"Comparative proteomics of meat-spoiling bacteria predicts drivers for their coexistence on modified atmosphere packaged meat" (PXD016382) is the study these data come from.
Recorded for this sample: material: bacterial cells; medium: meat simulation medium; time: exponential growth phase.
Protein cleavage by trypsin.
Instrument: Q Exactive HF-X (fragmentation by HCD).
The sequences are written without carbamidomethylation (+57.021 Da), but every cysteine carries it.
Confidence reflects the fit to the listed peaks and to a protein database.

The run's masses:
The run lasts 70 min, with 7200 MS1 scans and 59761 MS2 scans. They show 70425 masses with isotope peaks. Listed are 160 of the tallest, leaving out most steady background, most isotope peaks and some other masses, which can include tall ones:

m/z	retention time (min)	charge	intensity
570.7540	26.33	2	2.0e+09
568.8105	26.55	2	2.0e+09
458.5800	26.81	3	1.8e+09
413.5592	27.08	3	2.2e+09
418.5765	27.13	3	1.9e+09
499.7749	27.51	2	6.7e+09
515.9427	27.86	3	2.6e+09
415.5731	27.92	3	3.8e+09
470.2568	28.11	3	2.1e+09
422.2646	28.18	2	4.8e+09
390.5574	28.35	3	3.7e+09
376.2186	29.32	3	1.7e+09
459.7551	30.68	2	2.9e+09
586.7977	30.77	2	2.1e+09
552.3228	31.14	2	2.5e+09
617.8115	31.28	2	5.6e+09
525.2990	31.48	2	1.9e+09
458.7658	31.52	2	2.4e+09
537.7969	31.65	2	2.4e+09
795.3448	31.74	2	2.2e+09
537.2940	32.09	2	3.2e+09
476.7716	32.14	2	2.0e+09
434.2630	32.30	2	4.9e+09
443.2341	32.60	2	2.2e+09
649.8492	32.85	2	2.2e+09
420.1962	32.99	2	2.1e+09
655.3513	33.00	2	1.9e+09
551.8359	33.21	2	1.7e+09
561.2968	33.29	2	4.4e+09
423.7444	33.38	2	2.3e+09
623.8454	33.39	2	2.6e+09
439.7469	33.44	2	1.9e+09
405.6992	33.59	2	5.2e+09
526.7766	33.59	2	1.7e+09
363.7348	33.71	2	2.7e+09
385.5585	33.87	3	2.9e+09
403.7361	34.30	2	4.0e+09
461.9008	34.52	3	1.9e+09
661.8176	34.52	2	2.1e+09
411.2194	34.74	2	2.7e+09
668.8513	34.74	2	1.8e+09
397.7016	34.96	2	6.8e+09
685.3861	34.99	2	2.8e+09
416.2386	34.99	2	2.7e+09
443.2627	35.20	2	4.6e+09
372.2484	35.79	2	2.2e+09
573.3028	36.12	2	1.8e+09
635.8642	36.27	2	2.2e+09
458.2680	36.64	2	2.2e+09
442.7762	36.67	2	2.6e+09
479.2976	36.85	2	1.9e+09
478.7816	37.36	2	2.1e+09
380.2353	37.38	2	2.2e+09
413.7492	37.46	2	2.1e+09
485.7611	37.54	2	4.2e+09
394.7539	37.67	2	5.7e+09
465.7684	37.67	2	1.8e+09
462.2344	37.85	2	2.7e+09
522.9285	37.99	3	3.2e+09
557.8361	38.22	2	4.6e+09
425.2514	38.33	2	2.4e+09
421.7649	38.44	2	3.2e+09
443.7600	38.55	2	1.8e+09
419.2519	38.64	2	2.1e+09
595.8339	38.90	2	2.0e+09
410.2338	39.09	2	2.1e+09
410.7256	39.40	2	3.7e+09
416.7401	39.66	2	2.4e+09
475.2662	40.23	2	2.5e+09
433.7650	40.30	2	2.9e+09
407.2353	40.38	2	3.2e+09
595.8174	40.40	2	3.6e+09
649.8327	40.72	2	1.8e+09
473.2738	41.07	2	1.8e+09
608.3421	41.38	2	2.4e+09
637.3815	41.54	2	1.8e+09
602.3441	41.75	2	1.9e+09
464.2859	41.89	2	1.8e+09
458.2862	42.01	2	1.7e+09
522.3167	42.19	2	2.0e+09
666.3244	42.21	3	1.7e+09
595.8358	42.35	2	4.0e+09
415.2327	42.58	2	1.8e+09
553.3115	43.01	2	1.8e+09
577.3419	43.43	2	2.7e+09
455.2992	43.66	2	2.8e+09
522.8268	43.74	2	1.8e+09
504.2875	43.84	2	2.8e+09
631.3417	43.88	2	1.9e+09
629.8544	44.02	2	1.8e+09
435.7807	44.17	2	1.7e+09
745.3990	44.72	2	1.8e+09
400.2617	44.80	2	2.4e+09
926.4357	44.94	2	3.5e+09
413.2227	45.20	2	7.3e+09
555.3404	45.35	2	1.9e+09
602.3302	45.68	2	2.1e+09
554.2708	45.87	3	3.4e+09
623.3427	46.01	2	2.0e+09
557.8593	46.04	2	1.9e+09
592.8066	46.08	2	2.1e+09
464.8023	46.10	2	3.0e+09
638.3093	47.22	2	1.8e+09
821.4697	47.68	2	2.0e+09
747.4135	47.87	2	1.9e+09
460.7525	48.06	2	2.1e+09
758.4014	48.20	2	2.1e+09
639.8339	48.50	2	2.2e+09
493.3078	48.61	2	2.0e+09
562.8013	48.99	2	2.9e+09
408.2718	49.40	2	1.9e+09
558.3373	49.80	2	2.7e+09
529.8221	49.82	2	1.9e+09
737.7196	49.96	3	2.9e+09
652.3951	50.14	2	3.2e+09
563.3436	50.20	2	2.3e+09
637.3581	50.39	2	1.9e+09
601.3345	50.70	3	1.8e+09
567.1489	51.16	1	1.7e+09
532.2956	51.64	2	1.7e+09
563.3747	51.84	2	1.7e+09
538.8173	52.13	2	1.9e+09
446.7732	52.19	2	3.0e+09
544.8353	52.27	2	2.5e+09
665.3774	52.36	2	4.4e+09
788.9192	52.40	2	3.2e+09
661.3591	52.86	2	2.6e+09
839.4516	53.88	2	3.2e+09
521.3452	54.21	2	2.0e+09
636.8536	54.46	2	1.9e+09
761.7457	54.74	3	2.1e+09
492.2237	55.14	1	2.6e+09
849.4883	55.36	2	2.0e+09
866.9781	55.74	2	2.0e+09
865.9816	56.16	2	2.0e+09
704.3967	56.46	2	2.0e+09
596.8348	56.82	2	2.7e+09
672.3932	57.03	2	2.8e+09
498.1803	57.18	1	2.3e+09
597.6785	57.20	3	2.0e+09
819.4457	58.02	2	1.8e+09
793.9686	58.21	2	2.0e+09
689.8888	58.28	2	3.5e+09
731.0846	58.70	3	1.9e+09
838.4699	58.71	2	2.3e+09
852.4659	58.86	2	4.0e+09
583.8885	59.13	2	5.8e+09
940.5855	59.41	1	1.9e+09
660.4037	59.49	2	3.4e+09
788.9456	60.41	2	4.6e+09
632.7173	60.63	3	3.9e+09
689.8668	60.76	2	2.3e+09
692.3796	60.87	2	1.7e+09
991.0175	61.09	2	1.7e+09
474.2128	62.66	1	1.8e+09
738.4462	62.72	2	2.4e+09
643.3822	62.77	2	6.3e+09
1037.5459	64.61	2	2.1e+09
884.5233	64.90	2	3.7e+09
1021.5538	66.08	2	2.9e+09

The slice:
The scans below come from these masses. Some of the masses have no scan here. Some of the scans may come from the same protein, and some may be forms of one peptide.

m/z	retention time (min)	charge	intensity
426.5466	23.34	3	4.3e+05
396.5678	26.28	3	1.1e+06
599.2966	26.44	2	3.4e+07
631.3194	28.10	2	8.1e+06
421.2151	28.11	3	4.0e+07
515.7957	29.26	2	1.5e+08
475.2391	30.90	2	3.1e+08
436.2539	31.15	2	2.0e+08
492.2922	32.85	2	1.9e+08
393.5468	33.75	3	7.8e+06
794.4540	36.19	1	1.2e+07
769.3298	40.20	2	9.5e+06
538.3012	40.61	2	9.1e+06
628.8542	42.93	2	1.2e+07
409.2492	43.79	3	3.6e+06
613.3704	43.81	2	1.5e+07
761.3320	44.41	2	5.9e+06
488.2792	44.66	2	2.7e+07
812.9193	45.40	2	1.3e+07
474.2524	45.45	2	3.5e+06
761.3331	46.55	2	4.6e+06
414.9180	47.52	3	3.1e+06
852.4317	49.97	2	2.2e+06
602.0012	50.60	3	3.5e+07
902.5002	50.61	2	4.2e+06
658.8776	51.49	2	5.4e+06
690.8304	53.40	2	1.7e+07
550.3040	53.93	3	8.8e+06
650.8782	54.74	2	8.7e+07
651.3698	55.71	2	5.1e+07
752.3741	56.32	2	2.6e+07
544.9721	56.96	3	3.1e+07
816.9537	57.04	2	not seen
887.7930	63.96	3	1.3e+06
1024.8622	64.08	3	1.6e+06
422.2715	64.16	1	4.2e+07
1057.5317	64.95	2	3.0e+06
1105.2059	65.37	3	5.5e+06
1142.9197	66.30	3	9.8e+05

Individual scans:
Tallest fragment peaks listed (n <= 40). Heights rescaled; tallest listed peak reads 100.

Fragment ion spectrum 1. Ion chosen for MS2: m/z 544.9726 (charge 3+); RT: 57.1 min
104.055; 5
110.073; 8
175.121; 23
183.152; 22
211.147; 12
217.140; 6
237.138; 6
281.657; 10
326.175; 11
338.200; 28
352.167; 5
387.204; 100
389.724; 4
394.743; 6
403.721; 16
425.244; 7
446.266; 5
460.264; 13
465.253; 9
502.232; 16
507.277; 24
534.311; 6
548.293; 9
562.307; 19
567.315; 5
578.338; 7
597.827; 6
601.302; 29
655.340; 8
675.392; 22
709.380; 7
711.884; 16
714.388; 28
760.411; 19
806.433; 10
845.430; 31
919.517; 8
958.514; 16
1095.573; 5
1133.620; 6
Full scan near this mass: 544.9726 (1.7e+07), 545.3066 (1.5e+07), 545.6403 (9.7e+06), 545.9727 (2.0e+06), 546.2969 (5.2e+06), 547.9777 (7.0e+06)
Best hit: LPLDVHLMIVDPDR
Posterior probability: 99%
Also possible: none
Peak labels: y(3) = 387.204 | y(7) = 845.430 | y(5) = 601.302 | b(6)++ = 338.200 | y(6) = 714.388 | y(13)+++ = 507.277 | y(1) = 175.121 | b(6) = 675.392 | a(2) = 183.152 | internal PLDVH = 562.307 | y(13)++ = 760.411 | y(8) = 958.514 | y(4) = 502.232 | y(12)++ = 711.884 | b(8)++ = 460.264 | b(2) = 211.147 | internal PLD = 326.175 | internal LDVH = 465.253 | y(9)++ = 548.293 | y(11)++ = 655.340 | b(8) = 919.517 | immonium H = 110.073 | internal PLDV = 425.244 | b(7)++ = 394.743 | internal VH = 237.138 | y(10)++ = 597.827 | y(9) = 1095.573 | internal DVH = 352.167 | immonium M = 104.055

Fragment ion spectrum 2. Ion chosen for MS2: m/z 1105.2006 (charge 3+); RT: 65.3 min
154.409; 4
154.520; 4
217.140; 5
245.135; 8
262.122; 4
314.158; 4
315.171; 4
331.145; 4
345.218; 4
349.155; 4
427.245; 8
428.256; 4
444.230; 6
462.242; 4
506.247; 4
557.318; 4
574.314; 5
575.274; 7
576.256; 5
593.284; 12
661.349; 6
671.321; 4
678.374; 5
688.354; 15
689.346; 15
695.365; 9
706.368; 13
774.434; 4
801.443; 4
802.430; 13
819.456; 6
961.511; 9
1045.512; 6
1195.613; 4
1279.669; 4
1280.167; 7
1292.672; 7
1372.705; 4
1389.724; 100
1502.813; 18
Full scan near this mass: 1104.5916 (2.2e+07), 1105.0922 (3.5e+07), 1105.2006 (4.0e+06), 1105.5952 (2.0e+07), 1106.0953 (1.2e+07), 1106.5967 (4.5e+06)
Best hit: GSTYTDEPLAFLLDDSEIKETISPYYMGR at M+2
Posterior probability: 50%
Also possible: FLPNPFYDETMRELTGLDQEVYDYVMK, 5%
Another sequence also explains some of the peaks.
Peak labels under the best match: y(22)++ M+1 = 1280.167 | y(22)++ = 1279.669

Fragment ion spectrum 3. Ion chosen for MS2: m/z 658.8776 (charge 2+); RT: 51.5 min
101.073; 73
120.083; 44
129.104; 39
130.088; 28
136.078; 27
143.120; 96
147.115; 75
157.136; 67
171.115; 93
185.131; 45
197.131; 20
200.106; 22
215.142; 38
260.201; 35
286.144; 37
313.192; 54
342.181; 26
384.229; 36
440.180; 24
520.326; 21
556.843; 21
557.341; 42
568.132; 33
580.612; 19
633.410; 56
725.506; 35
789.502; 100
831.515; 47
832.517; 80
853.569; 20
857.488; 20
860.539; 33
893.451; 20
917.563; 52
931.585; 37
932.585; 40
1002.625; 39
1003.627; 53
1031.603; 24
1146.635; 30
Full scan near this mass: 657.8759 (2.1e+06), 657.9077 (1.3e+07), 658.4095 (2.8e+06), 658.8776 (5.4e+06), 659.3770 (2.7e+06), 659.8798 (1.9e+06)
Best hit: VADNGAGVLM[Oxidation]IIK
Posterior probability: 99%
Also possible: none
Peak labels: y(7) = 789.502 | a(2) = 143.120 | b(2) = 171.115 | y(1) = 147.115 | y(5) = 633.410 | y(9) = 917.563 | y(1)-H2O = 129.104 | b(3) = 286.144 | y(7)-CH4SO = 725.506 | y(2) = 260.201 | y(8) = 860.539 | y(11) = 1146.635 | y(1)-NH3 = 130.088 | y(10) = 1031.603 | b(5)-NH3 = 440.180 | y(4) = 520.326

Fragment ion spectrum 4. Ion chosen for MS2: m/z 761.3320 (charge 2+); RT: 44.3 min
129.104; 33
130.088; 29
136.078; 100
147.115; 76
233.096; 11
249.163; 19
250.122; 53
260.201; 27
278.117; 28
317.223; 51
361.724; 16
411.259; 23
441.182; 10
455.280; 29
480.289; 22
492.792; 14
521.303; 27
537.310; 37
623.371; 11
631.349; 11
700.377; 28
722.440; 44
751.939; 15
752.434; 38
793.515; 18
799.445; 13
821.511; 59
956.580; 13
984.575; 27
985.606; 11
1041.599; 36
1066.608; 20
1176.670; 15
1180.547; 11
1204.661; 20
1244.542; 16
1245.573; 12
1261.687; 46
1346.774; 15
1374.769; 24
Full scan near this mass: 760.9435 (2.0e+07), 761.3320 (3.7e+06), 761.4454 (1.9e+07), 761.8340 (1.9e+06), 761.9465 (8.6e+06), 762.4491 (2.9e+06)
Best hit: NYSGDIM[Oxidation]NFDMAK
Posterior probability: 50%
Also possible: NYSGDIMNFDM[Oxidation]AK, 10%
The fragments leave the site open.
Peak labels under the best match: immonium Y = 136.078 | y(1) = 147.115 | a(2) = 250.122 | y(1)-NH3 = 130.088 | b(2) = 278.117 | y(11) = 1244.542

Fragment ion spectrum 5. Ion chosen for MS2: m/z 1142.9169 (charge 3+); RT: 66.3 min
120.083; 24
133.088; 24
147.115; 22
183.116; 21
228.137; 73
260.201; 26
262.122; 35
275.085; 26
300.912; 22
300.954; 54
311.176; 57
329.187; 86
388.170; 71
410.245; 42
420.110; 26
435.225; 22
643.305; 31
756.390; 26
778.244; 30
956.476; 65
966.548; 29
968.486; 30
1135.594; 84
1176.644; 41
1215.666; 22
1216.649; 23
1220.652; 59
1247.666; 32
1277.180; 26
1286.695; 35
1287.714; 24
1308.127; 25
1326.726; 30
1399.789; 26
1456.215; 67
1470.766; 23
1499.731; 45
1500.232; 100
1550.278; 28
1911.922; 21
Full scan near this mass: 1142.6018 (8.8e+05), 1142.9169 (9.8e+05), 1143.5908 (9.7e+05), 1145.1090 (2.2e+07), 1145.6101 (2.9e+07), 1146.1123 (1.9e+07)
Best hit: INTVSPTVLDESWSIYKDYFVGFETVSSNK at M+1
Posterior probability: 60%
Also possible: none
Peak labels: y(26)++ M+1 = 1500.232 | b(3) = 329.187 | b(2) = 228.137 | y(25)++ = 1456.215 | b(3)-H2O = 311.176 | y(26)++ = 1499.731 | b(4)-H2O = 410.245 | y(9) = 968.486 | immonium F = 120.083 | y(1) = 147.115 | y(4) = 435.225

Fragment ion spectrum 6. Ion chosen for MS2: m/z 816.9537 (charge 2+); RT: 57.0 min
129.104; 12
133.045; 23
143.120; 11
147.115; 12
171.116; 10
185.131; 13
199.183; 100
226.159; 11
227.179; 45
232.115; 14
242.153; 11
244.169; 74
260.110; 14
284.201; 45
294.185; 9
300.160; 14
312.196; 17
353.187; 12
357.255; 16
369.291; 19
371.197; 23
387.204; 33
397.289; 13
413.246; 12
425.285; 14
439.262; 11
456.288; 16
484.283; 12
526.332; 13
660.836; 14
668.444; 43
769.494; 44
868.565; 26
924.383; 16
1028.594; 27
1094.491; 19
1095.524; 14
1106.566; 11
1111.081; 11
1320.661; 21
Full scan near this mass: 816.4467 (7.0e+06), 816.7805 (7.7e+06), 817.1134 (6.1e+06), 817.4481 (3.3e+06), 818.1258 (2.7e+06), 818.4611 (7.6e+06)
Best hit: LPLDVHLMIVDPDR
Posterior probability: 60%
Also possible: none
Peak labels: y(3) = 387.204 | b(4) = 439.262

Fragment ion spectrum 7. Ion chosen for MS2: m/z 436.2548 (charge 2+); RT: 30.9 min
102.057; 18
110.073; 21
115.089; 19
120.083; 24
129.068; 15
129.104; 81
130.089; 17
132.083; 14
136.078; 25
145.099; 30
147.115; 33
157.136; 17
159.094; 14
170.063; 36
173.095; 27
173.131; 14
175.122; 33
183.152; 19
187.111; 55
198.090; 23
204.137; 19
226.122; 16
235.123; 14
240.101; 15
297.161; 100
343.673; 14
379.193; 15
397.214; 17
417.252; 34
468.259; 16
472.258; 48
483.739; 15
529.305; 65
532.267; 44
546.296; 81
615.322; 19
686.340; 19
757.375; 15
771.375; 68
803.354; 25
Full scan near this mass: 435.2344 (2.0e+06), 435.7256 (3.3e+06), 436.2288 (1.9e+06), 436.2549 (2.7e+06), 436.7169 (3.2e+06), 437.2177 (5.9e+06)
Best hit: AATVPEVGK
Posterior probability: 50%
Also possible: none
Peak labels: y(5) = 529.305 | y(2)-NH3 = 187.111 | y(1) = 147.115 | a(2) = 115.089 | y(2) = 204.137 | y(1)-NH3 = 130.089 | b(3)-H2O = 226.122

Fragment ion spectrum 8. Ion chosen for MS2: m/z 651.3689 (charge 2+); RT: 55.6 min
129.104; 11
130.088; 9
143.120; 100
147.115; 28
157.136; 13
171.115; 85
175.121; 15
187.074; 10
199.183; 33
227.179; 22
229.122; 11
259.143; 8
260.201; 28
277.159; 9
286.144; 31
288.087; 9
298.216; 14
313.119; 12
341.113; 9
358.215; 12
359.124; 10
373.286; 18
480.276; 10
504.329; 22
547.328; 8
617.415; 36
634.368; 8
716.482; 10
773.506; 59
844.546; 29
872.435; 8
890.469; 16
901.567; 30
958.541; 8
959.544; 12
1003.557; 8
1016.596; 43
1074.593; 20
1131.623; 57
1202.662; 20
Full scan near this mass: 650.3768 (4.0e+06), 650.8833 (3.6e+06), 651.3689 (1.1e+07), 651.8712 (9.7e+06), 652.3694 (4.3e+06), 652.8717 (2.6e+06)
Against scan 3, this peptide measures about 15.02 Da lighter. Shared peaks include that scan's b(2), b(3), y(1) and y(2). Shifted by that mass: scan 3's y(10) to 1016.596, y(11) to 1131.623.
Best hit: VADN[Deamidated]GAGVLMIIK
Posterior probability: 99%
Also possible: none
Peak labels: a(2) = 143.120 | b(2) = 171.115 | y(7) = 773.506 | y(11) = 1131.623 | y(10) = 1016.596 | y(5) = 617.415 | internal II-CO = 199.183 | b(3) = 286.144 | y(9) = 901.567 | y(8) = 844.546 | y(2) = 260.201 | y(1) = 147.115 | y(4) = 504.329 | internal II = 227.179 | y(12) = 1202.662 | y(3) = 373.286 | y(1)-H2O = 129.104 | internal ADN[Deamidated]G = 359.124 | internal AD = 187.074 | y(6) = 716.482 | y(1)-NH3 = 130.088 | internal DN[Deamidated]G = 288.087

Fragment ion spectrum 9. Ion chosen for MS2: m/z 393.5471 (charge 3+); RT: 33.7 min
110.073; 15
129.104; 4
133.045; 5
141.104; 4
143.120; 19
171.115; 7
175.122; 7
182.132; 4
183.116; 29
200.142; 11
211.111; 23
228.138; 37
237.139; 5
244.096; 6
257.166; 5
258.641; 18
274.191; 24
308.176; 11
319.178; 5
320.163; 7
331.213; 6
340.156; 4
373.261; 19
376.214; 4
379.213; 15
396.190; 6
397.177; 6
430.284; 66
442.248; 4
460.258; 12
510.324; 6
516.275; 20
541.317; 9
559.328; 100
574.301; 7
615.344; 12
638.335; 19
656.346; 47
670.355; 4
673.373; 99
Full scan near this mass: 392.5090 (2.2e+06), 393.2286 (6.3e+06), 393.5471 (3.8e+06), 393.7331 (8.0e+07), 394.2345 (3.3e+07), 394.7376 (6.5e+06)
Best hit: EVVEVVFDSR
Posterior probability: 45%
Also possible: none
Peak labels: b(2)-H2O = 211.111 | y(9)-H2O++ = 516.275 | y(1) = 175.122

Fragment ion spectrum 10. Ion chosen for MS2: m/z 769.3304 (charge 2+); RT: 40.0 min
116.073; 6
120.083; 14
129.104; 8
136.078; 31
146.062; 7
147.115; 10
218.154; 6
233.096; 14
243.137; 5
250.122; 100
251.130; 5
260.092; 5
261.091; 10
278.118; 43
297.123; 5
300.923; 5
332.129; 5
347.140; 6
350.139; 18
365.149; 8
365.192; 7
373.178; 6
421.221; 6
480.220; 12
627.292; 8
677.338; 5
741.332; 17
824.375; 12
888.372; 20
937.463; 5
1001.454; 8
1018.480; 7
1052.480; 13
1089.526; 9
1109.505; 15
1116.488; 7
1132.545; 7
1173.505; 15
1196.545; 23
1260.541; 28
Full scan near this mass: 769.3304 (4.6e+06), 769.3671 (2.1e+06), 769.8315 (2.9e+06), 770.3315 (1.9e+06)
Best hit: NYSGDIM[Oxidation]NFDM[Oxidation]AK
Posterior probability: 99%
Also possible: none
Peak labels: a(2) = 250.122 | b(2) = 278.118 | immonium Y = 136.078 | y(11) = 1260.541 | y(11)-CH4SO = 1196.545 | y(7) = 888.372 | y(6) = 741.332 | y(10) = 1173.505 | y(10)-CH4SO = 1109.505 | immonium F = 120.083 | y(7)-CH4SO = 824.375 | y(4) = 480.220 | b(2)-NH3 = 261.091 | y(1) = 147.115 | y(5) = 627.292 | b(3) = 365.149 | y(1)-H2O = 129.104 | y(8) = 1001.454 | y(3) = 365.192 | y(9) = 1116.488 | b(3)-H2O = 347.140 | y(2) = 218.154 | internal SGDI = 373.178 | y(8)-CH4SO = 937.463 | y(6)-CH4SO = 677.338 | internal SGD = 260.092

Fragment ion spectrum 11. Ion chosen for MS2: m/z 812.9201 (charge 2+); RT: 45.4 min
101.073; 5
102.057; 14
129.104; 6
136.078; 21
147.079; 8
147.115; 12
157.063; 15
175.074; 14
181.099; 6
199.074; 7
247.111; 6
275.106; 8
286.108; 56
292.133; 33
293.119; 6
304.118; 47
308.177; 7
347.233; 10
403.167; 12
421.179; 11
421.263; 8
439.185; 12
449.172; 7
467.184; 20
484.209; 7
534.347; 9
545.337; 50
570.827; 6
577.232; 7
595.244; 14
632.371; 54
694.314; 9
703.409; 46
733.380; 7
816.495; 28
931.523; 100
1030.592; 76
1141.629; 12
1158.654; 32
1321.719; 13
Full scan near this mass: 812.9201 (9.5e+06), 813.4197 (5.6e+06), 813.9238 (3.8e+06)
Best hit: SSEYQVDLASPTSIK
Posterior probability: 99%
Also possible: none
Peak labels: y(9) = 931.523 | y(10) = 1030.592 | b(3)-H2O = 286.108 | y(6) = 632.371 | y(5) = 545.337 | b(3) = 304.118 | y(7) = 703.409 | internal YQ = 292.133 | y(11) = 1158.654 | y(8) = 816.495 | immonium Y = 136.078 | b(4) = 467.184 | b(2)-H2O = 157.063 | b(5) = 595.244 | b(2) = 175.074 | immonium E = 102.057 | y(12) = 1321.719 | y(11)-NH3 = 1141.629 | a(4) = 439.185 | y(1) = 147.115 | internal EYQ-H2O = 403.167 | internal EYQ = 421.179 | y(3) = 347.233 | b(6) = 694.314 | a(2) = 147.079 | internal EY-H2O = 275.106 | b(5)-H2O = 577.232 | b(4)-H2O = 449.172 | y(1)-H2O = 129.104 | y(11)-H2O++ = 570.827 | internal EY = 293.119 | immonium Q = 101.073

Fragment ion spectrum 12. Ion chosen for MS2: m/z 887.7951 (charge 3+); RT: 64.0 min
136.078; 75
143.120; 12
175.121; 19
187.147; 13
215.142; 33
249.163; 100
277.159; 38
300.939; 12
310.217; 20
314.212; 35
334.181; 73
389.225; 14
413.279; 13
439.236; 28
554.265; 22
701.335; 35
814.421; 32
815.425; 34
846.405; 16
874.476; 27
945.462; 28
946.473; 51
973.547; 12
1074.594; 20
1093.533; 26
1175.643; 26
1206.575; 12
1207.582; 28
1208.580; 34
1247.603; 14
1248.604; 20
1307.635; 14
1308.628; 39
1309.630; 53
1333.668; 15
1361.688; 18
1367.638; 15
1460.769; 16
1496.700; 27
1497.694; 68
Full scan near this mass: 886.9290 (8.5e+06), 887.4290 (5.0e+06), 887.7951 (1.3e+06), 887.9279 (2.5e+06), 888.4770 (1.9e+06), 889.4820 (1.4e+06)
Best hit: GLPEEVLSLINQPNYFPGYHMNK at M+1
Posterior probability: 55%
Also possible: none
Peak labels: immonium Y = 136.078 | b(22)-H2O++ = 1248.604 | y(7) = 846.405 | y(11) = 1367.638 | a(2) = 143.120

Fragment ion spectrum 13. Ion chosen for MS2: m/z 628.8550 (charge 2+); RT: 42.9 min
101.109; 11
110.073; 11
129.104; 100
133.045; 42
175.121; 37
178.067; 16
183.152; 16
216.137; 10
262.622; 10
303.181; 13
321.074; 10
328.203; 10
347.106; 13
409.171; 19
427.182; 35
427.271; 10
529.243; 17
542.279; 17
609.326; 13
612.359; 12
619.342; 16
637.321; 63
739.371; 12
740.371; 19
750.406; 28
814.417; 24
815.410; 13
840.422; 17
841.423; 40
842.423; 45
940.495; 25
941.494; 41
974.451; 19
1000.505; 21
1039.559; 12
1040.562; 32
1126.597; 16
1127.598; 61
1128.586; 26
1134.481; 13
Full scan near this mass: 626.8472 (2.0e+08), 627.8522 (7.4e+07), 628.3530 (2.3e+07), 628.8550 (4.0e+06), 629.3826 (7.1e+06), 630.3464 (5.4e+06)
Best hit: unassigned

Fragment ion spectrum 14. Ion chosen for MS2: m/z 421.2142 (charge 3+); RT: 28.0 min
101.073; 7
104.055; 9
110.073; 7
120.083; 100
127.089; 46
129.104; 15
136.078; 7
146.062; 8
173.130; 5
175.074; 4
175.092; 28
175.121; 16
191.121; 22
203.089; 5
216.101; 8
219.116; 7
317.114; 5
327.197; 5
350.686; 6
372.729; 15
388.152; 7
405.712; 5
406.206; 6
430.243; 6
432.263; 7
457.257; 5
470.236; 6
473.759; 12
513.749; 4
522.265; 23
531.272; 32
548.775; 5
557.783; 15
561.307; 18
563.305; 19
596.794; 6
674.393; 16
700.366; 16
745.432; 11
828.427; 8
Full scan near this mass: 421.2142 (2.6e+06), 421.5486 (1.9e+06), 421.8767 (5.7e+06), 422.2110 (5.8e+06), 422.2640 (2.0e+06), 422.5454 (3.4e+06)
Best hit: FASQQHGSMIR
Posterior probability: 99%
Also possible: none
Peak labels: immonium F = 120.083 | y(9)++ = 522.265 | a(2) = 191.121 | y(5) = 563.305 | y(6) = 700.366 | y(1) = 175.121 | y(10)++ = 557.783 | immonium M = 104.055 | y(7) = 828.427 | internal SQ = 216.101 | b(2) = 219.116 | immonium Q = 101.073 | immonium H = 110.073 | y(7)-NH3++ = 406.206 | y(8)-NH3++ = 470.236 | y(6)++ = 350.686 | y(10)-H2O++ = 548.775 | y(7)-H2O++ = 405.712 | y(9)-NH3++ = 513.749
Looks chimeric with: AMDSNAIEKER, charge 3, m/z 421.88; its peaks: b(2) = 203.089 | y(3) = 432.263 | y(4) = 561.307 | y(5) = 674.393 | y(6) = 745.432

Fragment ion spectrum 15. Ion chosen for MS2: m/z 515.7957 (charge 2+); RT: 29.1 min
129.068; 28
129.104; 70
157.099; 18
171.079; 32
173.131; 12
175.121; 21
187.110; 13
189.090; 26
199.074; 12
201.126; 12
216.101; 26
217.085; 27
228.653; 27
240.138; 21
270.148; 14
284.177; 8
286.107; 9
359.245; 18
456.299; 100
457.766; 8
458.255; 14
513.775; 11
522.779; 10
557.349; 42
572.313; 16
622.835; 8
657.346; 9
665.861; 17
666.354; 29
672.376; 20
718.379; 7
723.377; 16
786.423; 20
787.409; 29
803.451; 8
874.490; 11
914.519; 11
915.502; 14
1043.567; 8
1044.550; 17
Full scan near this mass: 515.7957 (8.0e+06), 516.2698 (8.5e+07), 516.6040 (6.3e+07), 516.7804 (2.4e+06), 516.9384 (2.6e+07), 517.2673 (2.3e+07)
Best hit: GVAGTVYVHK
Posterior probability: 90%
Also possible: none
Peak labels: a(2) = 129.104 | y(7)-NH3 = 786.423 | b(2) = 157.099 | y(8) = 874.490 | y(7) = 803.451 | y(2) = 284.177

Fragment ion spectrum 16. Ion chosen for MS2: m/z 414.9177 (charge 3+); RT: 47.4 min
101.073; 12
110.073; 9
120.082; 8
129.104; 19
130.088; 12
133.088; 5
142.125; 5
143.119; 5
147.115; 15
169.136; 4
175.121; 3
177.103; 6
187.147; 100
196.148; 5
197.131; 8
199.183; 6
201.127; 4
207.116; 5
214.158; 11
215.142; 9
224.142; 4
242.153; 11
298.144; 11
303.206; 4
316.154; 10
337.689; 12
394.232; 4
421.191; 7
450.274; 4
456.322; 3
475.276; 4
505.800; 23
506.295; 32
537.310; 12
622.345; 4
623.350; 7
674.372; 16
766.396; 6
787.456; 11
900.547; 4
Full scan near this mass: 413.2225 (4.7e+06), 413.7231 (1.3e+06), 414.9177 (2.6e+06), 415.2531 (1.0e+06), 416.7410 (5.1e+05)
Best hit: TIQLIHSFGVK
Posterior probability: 99%
Also possible: none
Peak labels: a(2) = 187.147 | y(9)-NH3++ = 506.295 | y(9)-H2O++ = 505.800 | y(1)-H2O = 129.104 | y(6) = 674.372 | y(1) = 147.115 | immonium Q = 101.073 | y(6)++ = 337.689 | y(1)-NH3 = 130.088 | y(5) = 537.310 | internal IQ-CO = 214.158 | y(7) = 787.456 | internal IQ = 242.153 | b(2) = 215.142 | immonium H = 110.073 | b(2)-H2O = 197.131 | immonium F = 120.082 | y(4) = 450.274 | y(8) = 900.547 | y(7)++ = 394.232 | y(3) = 303.206

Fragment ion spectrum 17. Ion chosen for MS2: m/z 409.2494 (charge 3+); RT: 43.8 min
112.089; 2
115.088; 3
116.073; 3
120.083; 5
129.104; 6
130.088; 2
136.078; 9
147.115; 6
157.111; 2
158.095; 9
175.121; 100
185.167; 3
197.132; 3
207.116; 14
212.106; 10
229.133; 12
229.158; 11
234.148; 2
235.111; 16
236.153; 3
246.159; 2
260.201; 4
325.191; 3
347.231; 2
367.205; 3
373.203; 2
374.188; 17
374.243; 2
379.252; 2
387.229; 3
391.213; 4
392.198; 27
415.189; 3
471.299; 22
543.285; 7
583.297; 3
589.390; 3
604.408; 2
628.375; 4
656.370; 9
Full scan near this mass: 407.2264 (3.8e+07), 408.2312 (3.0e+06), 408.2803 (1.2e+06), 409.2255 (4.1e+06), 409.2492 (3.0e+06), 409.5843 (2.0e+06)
Best hit: KIADDLVPNIK
Posterior probability: 99%
Also possible: none
Peak labels: y(4) = 471.299 | b(6) = 656.370 | b(5) = 543.285 | y(1)-H2O = 129.104 | y(1) = 147.115 | y(2) = 260.201 | a(6) = 628.375 | y(4)++ = 236.153 | y(1)-NH3 = 130.088 | y(3) = 374.243

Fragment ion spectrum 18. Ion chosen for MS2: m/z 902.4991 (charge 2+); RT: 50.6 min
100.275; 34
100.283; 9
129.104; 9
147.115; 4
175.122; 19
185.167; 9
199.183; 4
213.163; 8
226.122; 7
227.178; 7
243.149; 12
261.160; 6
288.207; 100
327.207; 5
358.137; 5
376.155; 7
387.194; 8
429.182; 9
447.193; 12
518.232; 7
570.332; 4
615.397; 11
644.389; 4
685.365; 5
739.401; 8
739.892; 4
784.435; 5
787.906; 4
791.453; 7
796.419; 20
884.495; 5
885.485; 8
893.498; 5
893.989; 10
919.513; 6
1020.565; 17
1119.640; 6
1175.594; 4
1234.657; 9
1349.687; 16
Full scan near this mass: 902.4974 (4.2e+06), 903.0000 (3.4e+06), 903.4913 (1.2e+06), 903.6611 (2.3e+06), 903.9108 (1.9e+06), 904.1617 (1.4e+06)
Best hit: LVNKDDVTQFNELLR
Posterior probability: 99%
Also possible: none
Peak labels: y(2) = 288.207 | y(13)++ = 796.419 | y(1) = 175.122 | y(8) = 1020.565 | y(11) = 1349.687 | internal NK = 243.149 | precursor-NH3++ = 893.989 | y(10) = 1234.657 | a(2) = 185.167 | b(8) = 885.485 | y(12)++ = 739.401 | b(2) = 213.163 | y(6) = 791.453 | internal LL = 227.178 | y(7) = 919.513 | y(9) = 1119.640 | precursor-H2O++ = 893.498 | b(6) = 685.365 | b(7) = 784.435 | b(3) = 327.207 | internal LL-CO = 199.183 | b(5) = 570.332 | y(13)-NH3++ = 787.906

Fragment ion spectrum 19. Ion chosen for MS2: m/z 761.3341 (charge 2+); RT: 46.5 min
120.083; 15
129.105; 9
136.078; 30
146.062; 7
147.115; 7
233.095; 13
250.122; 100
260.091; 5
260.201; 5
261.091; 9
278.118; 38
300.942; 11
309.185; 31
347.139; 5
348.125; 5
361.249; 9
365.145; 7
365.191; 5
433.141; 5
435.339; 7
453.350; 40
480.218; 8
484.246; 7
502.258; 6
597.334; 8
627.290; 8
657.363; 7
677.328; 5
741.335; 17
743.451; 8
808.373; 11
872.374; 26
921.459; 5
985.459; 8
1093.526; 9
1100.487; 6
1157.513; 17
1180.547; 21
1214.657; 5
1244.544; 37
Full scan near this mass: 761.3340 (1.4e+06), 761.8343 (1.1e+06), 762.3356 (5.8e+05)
Against scan 10, the neutral mass is about 15.99 Da lighter. Shared peaks include scan 10's b(2), b(3), y(1), y(3), y(4), y(5) and y(6). Moved by the same mass: scan 10's y(7) to 872.374, y(8) to 985.459, y(9) to 1100.487, y(10) to 1157.513, y(11) to 1244.544.
Best hit: NYSGDIMNFDM[Oxidation]AK
Posterior probability: 99%
Also possible: none
Peak labels: a(2) = 250.122 | b(2) = 278.118 | y(11) = 1244.544 | immonium Y = 136.078 | y(7) = 872.374 | y(11)-CH4SO = 1180.547 | y(10) = 1157.513 | y(6) = 741.335 | immonium F = 120.083 | y(7)-CH4SO = 808.373 | b(2)-NH3 = 261.091 | y(1)-H2O = 129.105 | y(4) = 480.218 | y(8) = 985.459 | y(5) = 627.290 | y(1) = 147.115 | b(3) = 365.145 | y(9) = 1100.487 | internal SGD = 260.091 | y(8)-CH4SO = 921.459 | y(3) = 365.191 | b(3)-H2O = 347.139 | b(3)-NH3 = 348.125

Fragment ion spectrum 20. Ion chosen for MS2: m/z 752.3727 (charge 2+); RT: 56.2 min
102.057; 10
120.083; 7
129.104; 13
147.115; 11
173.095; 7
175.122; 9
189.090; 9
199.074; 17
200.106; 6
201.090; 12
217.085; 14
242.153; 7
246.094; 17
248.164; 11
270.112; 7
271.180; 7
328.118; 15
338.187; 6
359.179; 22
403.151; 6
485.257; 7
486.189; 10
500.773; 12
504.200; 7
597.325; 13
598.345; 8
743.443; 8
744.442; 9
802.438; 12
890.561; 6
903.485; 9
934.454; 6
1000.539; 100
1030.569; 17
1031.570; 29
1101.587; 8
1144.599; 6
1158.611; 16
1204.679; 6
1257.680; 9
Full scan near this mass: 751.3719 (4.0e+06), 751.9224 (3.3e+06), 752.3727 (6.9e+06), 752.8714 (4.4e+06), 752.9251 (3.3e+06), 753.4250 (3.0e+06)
Best hit: DTEGTPTGFLFYR
Posterior probability: 99%
Also possible: none
Peak labels: y(8) = 1000.539 | b(2)-H2O = 199.074 | y(10) = 1158.611 | b(3)-H2O = 328.118 | b(2) = 217.085 | y(8)++ = 500.773 | y(6) = 802.438 | b(5)-H2O = 486.189 | immonium E = 102.057 | a(2) = 189.090 | y(7) = 903.485 | y(1) = 175.122 | y(9) = 1101.587 | y(4) = 598.345 | y(3) = 485.257 | immonium F = 120.083 | b(5) = 504.200 | b(4) = 403.151 | y(2) = 338.187

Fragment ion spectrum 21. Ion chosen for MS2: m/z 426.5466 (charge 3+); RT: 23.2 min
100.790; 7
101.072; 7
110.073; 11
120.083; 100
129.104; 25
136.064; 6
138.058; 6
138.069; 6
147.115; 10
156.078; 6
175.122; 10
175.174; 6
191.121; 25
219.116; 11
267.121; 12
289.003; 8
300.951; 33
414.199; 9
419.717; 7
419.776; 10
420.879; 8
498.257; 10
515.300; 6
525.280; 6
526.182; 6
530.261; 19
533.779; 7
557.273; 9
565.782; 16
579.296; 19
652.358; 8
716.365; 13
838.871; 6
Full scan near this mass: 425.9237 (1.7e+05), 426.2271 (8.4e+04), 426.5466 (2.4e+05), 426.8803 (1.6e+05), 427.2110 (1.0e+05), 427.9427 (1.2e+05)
Relative to scan 14, the neutral mass is about 16.00 Da heavier. Recurring here: that scan's b(2) and y(1). Shifted by that mass, divided by the ion's charge: scan 14's y(5) to 579.296, y(6) to 716.365, y(9)++ to 530.261, y(10)++ to 565.782.
Best hit: FASQQHGSM[Oxidation]IR
Posterior probability: 99%
Also possible: none
Peak labels: immonium F = 120.083 | a(2) = 191.121 | y(5) = 579.296 | y(9)++ = 530.261 | y(10)++ = 565.782 | y(6) = 716.365 | immonium H = 110.073 | b(2) = 219.116 | y(1) = 175.122 | y(10)-NH3++ = 557.273 | y(7)-NH3++ = 414.199 | y(6)-CH4SO = 652.358 | y(10)-CH4SO++ = 533.779 | immonium Q = 101.072 | y(5)-CH4SO = 515.300

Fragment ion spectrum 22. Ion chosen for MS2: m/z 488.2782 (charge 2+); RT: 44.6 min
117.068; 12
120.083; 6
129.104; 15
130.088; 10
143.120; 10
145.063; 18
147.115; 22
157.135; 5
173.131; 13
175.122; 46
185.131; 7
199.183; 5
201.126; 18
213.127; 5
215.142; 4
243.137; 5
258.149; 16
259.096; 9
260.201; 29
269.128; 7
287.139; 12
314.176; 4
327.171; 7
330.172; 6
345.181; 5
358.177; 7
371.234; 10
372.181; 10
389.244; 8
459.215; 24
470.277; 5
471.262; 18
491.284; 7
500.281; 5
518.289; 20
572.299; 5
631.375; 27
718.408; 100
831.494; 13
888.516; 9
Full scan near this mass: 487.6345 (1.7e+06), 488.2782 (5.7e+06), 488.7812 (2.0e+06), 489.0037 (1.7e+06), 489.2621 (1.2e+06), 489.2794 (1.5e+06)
Best hit: SGLSLEEIK
Posterior probability: 99%
Also possible: none
Peak labels: y(6) = 718.408 | y(2) = 260.201 | y(5) = 631.375 | internal SLEE = 459.215 | y(1) = 147.115 | y(4) = 518.289 | b(2) = 145.063 | internal LS = 201.126 | b(3) = 258.149 | y(1)-H2O = 129.104 | internal LS-CO = 173.131 | y(7) = 831.494 | a(2) = 117.068 | internal LEE = 372.181 | y(1)-NH3 = 130.088 | y(3)-H2O = 371.234 | internal EE = 259.096 | y(8) = 888.516 | y(3) = 389.244 | b(4)-H2O = 327.171 | internal SLE = 330.172 | internal LE = 243.137 | y(4)-H2O = 500.281 | b(4) = 345.181 | internal LE-CO = 215.142

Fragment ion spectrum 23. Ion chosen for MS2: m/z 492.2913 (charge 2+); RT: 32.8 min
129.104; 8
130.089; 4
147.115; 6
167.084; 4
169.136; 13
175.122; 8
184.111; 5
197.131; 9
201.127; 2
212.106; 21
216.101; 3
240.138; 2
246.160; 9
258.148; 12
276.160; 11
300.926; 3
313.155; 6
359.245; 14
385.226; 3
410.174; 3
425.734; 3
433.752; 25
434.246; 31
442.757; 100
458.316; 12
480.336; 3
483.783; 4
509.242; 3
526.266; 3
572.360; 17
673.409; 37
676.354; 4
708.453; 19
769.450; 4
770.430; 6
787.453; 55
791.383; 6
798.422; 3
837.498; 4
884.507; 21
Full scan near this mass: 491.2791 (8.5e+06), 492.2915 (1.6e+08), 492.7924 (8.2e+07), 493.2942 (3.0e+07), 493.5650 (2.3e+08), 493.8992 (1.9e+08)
Best hit: VPNTNVIAR
Posterior probability: 99%
Also possible: none
Peak labels: y(8)++ = 442.757 | y(7) = 787.453 | y(6) = 673.409 | y(8)-NH3++ = 434.246 | y(8)-H2O++ = 433.752 | internal PN = 212.106 | y(8) = 884.507 | y(5) = 572.360 | y(3) = 359.245 | a(2) = 169.136 | y(4) = 458.316 | y(2) = 246.160 | b(2) = 197.131 | y(1) = 175.122 | internal PNT = 313.155 | y(7)-NH3 = 770.430 | internal PN-CO = 184.111 | precursor-NH3++ = 483.783 | b(5) = 526.266 | internal NT = 216.101 | y(7)-H2O++ = 385.226 | b(5)-NH3 = 509.242

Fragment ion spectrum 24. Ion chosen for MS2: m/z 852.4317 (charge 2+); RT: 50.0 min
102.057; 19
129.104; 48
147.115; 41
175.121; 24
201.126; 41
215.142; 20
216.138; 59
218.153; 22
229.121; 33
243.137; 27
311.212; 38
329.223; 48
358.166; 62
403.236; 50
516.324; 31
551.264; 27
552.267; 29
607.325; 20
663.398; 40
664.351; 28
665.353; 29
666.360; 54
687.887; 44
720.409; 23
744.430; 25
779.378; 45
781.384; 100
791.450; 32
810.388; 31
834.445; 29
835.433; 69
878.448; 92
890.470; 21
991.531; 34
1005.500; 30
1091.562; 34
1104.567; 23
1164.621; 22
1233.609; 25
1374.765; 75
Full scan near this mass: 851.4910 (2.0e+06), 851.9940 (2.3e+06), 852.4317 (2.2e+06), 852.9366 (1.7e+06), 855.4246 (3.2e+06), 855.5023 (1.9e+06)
Best hit: DIEIEVDGGINETTAK
Posterior probability: 99%
Also possible: none
Peak labels: b(3) = 358.166 | y(1)-H2O = 129.104 | a(2) = 201.126 | y(1) = 147.115 | b(2) = 229.121 | y(10) = 1005.500 | y(12) = 1233.609 | y(11) = 1104.567 | y(2) = 218.153 | y(9) = 890.470 | immonium E = 102.057

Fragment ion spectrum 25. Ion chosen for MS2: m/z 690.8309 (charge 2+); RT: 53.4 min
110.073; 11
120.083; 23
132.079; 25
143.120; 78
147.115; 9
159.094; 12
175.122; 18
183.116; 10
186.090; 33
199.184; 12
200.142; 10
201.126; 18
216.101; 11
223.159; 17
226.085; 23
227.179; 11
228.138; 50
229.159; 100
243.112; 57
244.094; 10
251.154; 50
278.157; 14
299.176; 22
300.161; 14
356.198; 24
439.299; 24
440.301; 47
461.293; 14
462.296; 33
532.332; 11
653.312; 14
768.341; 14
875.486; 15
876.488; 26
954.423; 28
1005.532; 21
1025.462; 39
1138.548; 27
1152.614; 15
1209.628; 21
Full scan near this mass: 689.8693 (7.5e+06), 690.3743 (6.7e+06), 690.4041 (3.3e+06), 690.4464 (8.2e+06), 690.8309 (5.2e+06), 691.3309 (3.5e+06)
Best hit: NQLAWDEYWR
Posterior probability: 99%
Also possible: none
Peak labels: b(2) = 243.112 | y(7) = 1025.462 | y(6) = 954.423 | y(8) = 1138.548 | b(3) = 356.198 | b(2)-NH3 = 226.085 | y(1) = 175.122 | y(5) = 768.341 | y(4) = 653.312 | immonium W = 159.094

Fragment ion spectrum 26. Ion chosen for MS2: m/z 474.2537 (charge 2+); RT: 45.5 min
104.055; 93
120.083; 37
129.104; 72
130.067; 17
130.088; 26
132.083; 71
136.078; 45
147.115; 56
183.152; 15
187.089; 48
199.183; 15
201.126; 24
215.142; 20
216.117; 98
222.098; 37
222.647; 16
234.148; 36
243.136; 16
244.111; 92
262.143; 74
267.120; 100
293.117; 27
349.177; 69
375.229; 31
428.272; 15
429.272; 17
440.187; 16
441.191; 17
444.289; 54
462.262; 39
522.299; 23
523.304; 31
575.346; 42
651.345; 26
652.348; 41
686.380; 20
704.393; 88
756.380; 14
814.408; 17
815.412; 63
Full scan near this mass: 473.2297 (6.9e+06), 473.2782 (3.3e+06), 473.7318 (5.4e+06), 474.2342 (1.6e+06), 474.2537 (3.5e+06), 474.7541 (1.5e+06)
Best hit: GWEIISDK
Posterior probability: 99%
Also possible: none
Peak labels: a(2) = 216.117 | b(2) = 244.111 | y(6) = 704.393 | y(2) = 262.143 | y(1)-H2O = 129.104 | y(3) = 349.177 | y(1) = 147.115 | y(5) = 575.346 | y(4) = 462.262 | y(1)-NH3 = 130.088 | y(6)-H2O = 686.380
Looks chimeric with: MYEFLDK, charge 2, m/z 473.23; its peaks: y(3) = 375.229 | y(4) = 522.299 | y(5) = 651.345 | y(6) = 814.408

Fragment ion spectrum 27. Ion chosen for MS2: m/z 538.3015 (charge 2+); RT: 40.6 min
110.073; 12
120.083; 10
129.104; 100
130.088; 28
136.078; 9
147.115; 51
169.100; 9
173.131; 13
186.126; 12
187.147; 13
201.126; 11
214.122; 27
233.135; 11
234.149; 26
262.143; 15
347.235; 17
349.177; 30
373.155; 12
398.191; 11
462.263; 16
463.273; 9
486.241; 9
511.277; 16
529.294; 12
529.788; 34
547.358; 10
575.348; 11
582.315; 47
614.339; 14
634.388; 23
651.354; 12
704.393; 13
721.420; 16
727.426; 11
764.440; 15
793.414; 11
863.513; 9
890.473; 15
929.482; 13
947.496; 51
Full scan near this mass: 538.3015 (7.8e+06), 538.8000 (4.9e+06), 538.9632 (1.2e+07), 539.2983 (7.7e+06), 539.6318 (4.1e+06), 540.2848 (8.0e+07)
Against scan 26, the neutral mass is about 128.10 Da heavier. Recurring here: that scan's y(1), y(2), y(3), y(4), y(5) and y(6).
Best hit: KGWEIISDK
Posterior probability: 99%
Also possible: none
Peak labels: y(1)-H2O = 129.104 | y(8) = 947.496 | y(1) = 147.115 | precursor-NH3++ = 529.788 | y(3) = 349.177 | y(1)-NH3 = 130.088 | y(4) = 462.263 | y(2) = 262.143 | y(7) = 890.473 | b(5) = 614.339 | y(6) = 704.393 | internal IS-CO = 173.131 | b(8) = 929.482 | b(2) = 186.126 | precursor-H2O++ = 529.294 | internal GWE = 373.155 | y(5) = 575.348 | internal IS = 201.126 | b(6) = 727.426 | internal GWEI = 486.241 | b(2)-NH3 = 169.100
Looks chimeric with: M[Oxidation]IHLAPNTSSSIISK, charge 3, m/z 538.96; its peaks: y(2) = 234.149 | y(3) = 347.235 | b(3) = 398.191 | b(4) = 511.277 | b(5) = 582.315 | y(6) = 634.388 | y(7) = 721.420 | b(7) = 793.414

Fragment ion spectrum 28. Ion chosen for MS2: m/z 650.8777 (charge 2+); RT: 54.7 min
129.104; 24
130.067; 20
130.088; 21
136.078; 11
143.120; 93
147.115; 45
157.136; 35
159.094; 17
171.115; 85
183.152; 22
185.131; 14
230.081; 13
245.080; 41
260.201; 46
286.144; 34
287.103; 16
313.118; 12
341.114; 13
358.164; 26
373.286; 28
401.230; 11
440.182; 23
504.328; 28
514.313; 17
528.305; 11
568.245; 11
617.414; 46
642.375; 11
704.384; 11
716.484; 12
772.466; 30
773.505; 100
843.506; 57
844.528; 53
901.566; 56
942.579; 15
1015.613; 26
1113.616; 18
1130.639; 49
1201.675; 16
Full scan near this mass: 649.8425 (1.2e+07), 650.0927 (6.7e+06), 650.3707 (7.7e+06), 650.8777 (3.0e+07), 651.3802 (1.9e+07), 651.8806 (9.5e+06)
Compared with scan 8, this peptide measures about 0.98 Da lighter. Recurring here: that scan's y(1), y(2), y(3), y(4), y(5), y(6), y(7) and y(9). Moved by the same mass: that scan's y(10) to 1015.613, y(11) to 1130.639, y(12) to 1201.675.
Best hit: VADNGAGVLMIIK
Posterior probability: 99%
Also possible: none
Peak labels: y(7) = 773.505 | a(2) = 143.120 | b(2) = 171.115 | y(9) = 901.566 | y(11) = 1130.639 | y(5) = 617.414 | y(2) = 260.201 | y(1) = 147.115 | b(3) = 286.144 | y(3) = 373.286 | y(4) = 504.328 | y(10) = 1015.613 | y(1)-H2O = 129.104 | b(5)-NH3 = 440.182 | y(1)-NH3 = 130.088 | y(11)-NH3 = 1113.616 | y(12) = 1201.675 | internal DNG = 287.103 | internal DN = 230.081 | y(6) = 716.484 | internal GVLM = 401.230 | b(7)-NH3 = 568.245

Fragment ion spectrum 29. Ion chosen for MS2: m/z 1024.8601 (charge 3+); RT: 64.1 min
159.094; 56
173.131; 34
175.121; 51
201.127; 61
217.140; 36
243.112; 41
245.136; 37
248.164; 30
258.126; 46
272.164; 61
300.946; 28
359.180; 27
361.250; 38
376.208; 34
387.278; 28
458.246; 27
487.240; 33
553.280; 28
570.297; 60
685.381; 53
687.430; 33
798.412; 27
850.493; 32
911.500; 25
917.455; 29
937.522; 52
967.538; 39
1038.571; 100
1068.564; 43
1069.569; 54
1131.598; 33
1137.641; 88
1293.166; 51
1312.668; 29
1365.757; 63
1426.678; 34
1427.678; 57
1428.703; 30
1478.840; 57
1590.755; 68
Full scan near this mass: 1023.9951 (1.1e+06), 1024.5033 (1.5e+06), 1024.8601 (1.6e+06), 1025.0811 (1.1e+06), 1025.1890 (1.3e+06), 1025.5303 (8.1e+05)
Best hit: IMNQPENIVNEM[Oxidation]LEGLVTIHDDLVYR at M+1
Posterior probability: 60%
Also possible: none
Peak labels: y(22)++ = 1293.166 | y(1) = 175.121 | b(2) = 245.136 | a(2) = 217.140 | b(4) = 487.240 | y(9) = 1131.598 | y(7) = 917.455 | b(3) = 359.180

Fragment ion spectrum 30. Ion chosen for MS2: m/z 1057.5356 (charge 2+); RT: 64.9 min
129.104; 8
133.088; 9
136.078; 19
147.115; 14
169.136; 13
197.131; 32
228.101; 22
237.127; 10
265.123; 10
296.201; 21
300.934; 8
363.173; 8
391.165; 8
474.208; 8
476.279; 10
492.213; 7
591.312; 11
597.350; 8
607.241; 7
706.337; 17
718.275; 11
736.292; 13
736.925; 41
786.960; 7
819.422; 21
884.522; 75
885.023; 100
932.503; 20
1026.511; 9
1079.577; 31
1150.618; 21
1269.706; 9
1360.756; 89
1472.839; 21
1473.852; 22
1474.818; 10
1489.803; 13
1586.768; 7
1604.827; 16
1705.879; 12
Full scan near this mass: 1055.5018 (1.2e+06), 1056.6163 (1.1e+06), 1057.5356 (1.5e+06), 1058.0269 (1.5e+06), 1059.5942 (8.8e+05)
Best hit: GSTYTDEPLAFLLDDSEIK
Posterior probability: 90%
Also possible: none
Peak labels: y(12) = 1360.756 | y(9) = 1079.577 | b(3)-H2O = 228.101 | y(7) = 819.422 | y(10) = 1150.618 | y(8) = 932.503 | immonium Y = 136.078 | y(6) = 706.337 | y(14) = 1604.827 | y(1) = 147.115 | b(7)-H2O = 736.292 | y(13) = 1489.803 | y(15) = 1705.879 | y(5) = 591.312 | y(4) = 476.279 | internal TY-CO = 237.127 | internal TY = 265.123 | b(4)-H2O = 391.165 | y(1)-H2O = 129.104 | b(6)-H2O = 607.241 | b(5)-H2O = 492.213

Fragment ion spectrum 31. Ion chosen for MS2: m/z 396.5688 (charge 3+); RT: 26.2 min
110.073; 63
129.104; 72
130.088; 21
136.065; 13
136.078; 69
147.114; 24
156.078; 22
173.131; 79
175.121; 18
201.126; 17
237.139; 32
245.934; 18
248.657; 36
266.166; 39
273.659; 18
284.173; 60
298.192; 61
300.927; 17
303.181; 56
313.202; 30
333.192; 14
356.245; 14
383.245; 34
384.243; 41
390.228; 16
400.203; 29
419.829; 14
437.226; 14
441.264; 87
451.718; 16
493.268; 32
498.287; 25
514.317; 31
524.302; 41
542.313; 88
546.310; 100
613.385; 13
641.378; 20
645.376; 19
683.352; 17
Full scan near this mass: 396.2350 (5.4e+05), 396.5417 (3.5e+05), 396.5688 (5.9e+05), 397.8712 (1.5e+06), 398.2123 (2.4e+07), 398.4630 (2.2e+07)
Best hit: RGVAGTVYVHK at M+1
Posterior probability: 99%
Also possible: none
Peak labels: y(4) = 546.310 | b(6) = 542.313 | b(5) = 441.264 | internal TV-CO = 173.131 | y(1)-H2O = 129.104 | immonium Y = 136.078 | immonium H = 110.073 | y(2) = 284.173 | b(6)-H2O = 524.302 | b(4) = 384.243 | y(2)-H2O = 266.166 | y(3) = 383.245 | internal VH = 237.139 | a(6) = 514.317 | b(3) = 313.202 | internal YVH = 400.203 | y(1) = 147.114 | y(1)-NH3 = 130.088 | b(7) = 641.378 | y(5) = 645.376 | y(4)++ = 273.659 | internal TV = 201.126 | precursor-H2O+++ = 390.228 | a(4) = 356.245 | a(7) = 613.385

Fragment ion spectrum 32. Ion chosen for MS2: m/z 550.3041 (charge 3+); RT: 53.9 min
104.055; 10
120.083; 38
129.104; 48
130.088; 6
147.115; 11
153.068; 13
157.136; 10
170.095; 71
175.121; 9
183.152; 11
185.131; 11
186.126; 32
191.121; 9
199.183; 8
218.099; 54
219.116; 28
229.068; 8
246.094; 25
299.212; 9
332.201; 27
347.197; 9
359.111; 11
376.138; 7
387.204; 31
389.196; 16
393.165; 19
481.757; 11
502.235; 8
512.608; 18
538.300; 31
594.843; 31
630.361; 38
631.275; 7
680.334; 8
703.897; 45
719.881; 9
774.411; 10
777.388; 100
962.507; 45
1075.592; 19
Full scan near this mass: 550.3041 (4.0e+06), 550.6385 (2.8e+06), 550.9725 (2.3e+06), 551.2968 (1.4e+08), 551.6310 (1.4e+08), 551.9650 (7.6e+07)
Compared with scan 1, this peptide measures about 15.99 Da heavier. Shared peaks include scan 1's y(1), y(3) and y(4). Shifted by that mass, divided by the ion's charge: that scan's y(12)++ to 719.881.
Best hit: LPLDVHLM[Oxidation]IVDPDR
Posterior probability: 90%
Also possible: none
Peak labels: y(3) = 387.204 | a(2) = 183.152 | immonium M = 104.055 | y(1) = 175.121 | y(12)++ = 719.881 | y(4) = 502.235

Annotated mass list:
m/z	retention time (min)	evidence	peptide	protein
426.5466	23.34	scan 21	FASQQHGSM[Oxidation]IR	GNAT family N-acetyltransferase (A0A1D2L1U7)
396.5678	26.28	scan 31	RGVAGTVYVHK at M+1	dhaK
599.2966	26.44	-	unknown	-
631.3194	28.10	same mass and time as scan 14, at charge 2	FASQQHGSMIR	GNAT family N-acetyltransferase (A0A1D2L1U7)
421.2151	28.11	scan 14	FASQQHGSMIR	GNAT family N-acetyltransferase (A0A1D2L1U7)
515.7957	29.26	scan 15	GVAGTVYVHK	dhaK
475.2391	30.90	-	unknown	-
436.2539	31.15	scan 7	AATVPEVGK (uncertain)	dhaK, if the peptide is right
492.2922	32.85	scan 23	VPNTNVIAR	dhaK
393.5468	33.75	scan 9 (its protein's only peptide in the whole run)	EVVEVVFDSR (only a guess)	nusA, if the peptide is right (rests on one peptide)
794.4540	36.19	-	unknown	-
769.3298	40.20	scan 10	NYSGDIM[Oxidation]NFDM[Oxidation]AK	dhaK
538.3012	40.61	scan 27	KGWEIISDK	GNAT family N-acetyltransferase (A0A1D2L1U7)
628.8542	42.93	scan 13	unknown	-
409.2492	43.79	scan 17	KIADDLVPNIK	dhaK
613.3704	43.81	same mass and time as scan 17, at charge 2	KIADDLVPNIK	dhaK
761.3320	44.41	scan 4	NYSGDIM[Oxidation]NFDMAK (uncertain)	dhaK, if the peptide is right
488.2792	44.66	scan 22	SGLSLEEIK	dhaK
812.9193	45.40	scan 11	SSEYQVDLASPTSIK	Short chain dehydrogenase (A0A1D2K6P8)
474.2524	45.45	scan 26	GWEIISDK	GNAT family N-acetyltransferase (A0A1D2L1U7)
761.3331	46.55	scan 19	NYSGDIMNFDM[Oxidation]AK	dhaK
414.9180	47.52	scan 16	TIQLIHSFGVK	rpe
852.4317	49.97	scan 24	DIEIEVDGGINETTAK	rpe
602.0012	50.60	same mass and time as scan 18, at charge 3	LVNKDDVTQFNELLR	GNAT family N-acetyltransferase (A0A1D2L1U7)
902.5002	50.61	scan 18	LVNKDDVTQFNELLR	GNAT family N-acetyltransferase (A0A1D2L1U7)
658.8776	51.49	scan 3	VADNGAGVLM[Oxidation]IIK	dhaK
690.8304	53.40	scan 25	NQLAWDEYWR	GNAT family N-acetyltransferase (A0A1D2L1U7)
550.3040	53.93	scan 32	LPLDVHLM[Oxidation]IVDPDR	rpe
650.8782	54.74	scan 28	VADNGAGVLMIIK	dhaK
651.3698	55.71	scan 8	VADN[Deamidated]GAGVLMIIK	dhaK
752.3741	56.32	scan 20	DTEGTPTGFLFYR	GNAT family N-acetyltransferase (A0A1D2L1U7)
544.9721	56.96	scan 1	LPLDVHLMIVDPDR	rpe
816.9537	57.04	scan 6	LPLDVHLMIVDPDR (uncertain)	rpe, if the peptide is right
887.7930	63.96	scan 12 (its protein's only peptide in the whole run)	GLPEEVLSLINQPNYFPGYHMNK at M+1 (uncertain)	MmcQ family protein (A0A1D2L601), if the peptide is right (rests on one peptide)
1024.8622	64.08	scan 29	IMNQPENIVNEM[Oxidation]LEGLVTIHDDLVYR at M+1 (uncertain)	dhaK, if the peptide is right
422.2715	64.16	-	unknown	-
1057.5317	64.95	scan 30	GSTYTDEPLAFLLDDSEIK	GNAT family N-acetyltransferase (A0A1D2L1U7)
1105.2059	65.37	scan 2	GSTYTDEPLAFLLDDSEIKETISPYYMGR at M+2 (uncertain)	GNAT family N-acetyltransferase (A0A1D2L1U7), if the peptide is right
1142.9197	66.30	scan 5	INTVSPTVLDESWSIYKDYFVGFETVSSNK at M+1 (uncertain)	Short chain dehydrogenase (A0A1D2K6P8), if the peptide is right

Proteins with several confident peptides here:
- Scans 1, 16, 24 and 32: 3 peptides of Ribulose-phosphate 3-epimerase (rpe, A0A1D2LDR8). These scans cover residues 60-73, 99-109 and 168-183 of its 217 residues. Scan 6 may belong here too.
- Scans 3, 8, 10, 15, 17, 19, 22, 23, 28 and 31: 7 peptides of Dihydroxyacetone kinase, N-terminal domain (dhaK, A0A2X0QPI5). These scans cover residues 30-38, 92-117, 148-158 and 166-185 of its 329 residues. Scans 4, 7 and 29 may belong here too.
- Scans 14, 18, 20, 21, 25, 26, 27 and 30: 7 peptides of GNAT family N-acetyltransferase (CNY62_07445, A0A1D2L1U7). These scans cover residues 14-28, 140-148, 185-205, 218-230 and 268-286 of its 406 residues. Scan 2 may belong here too.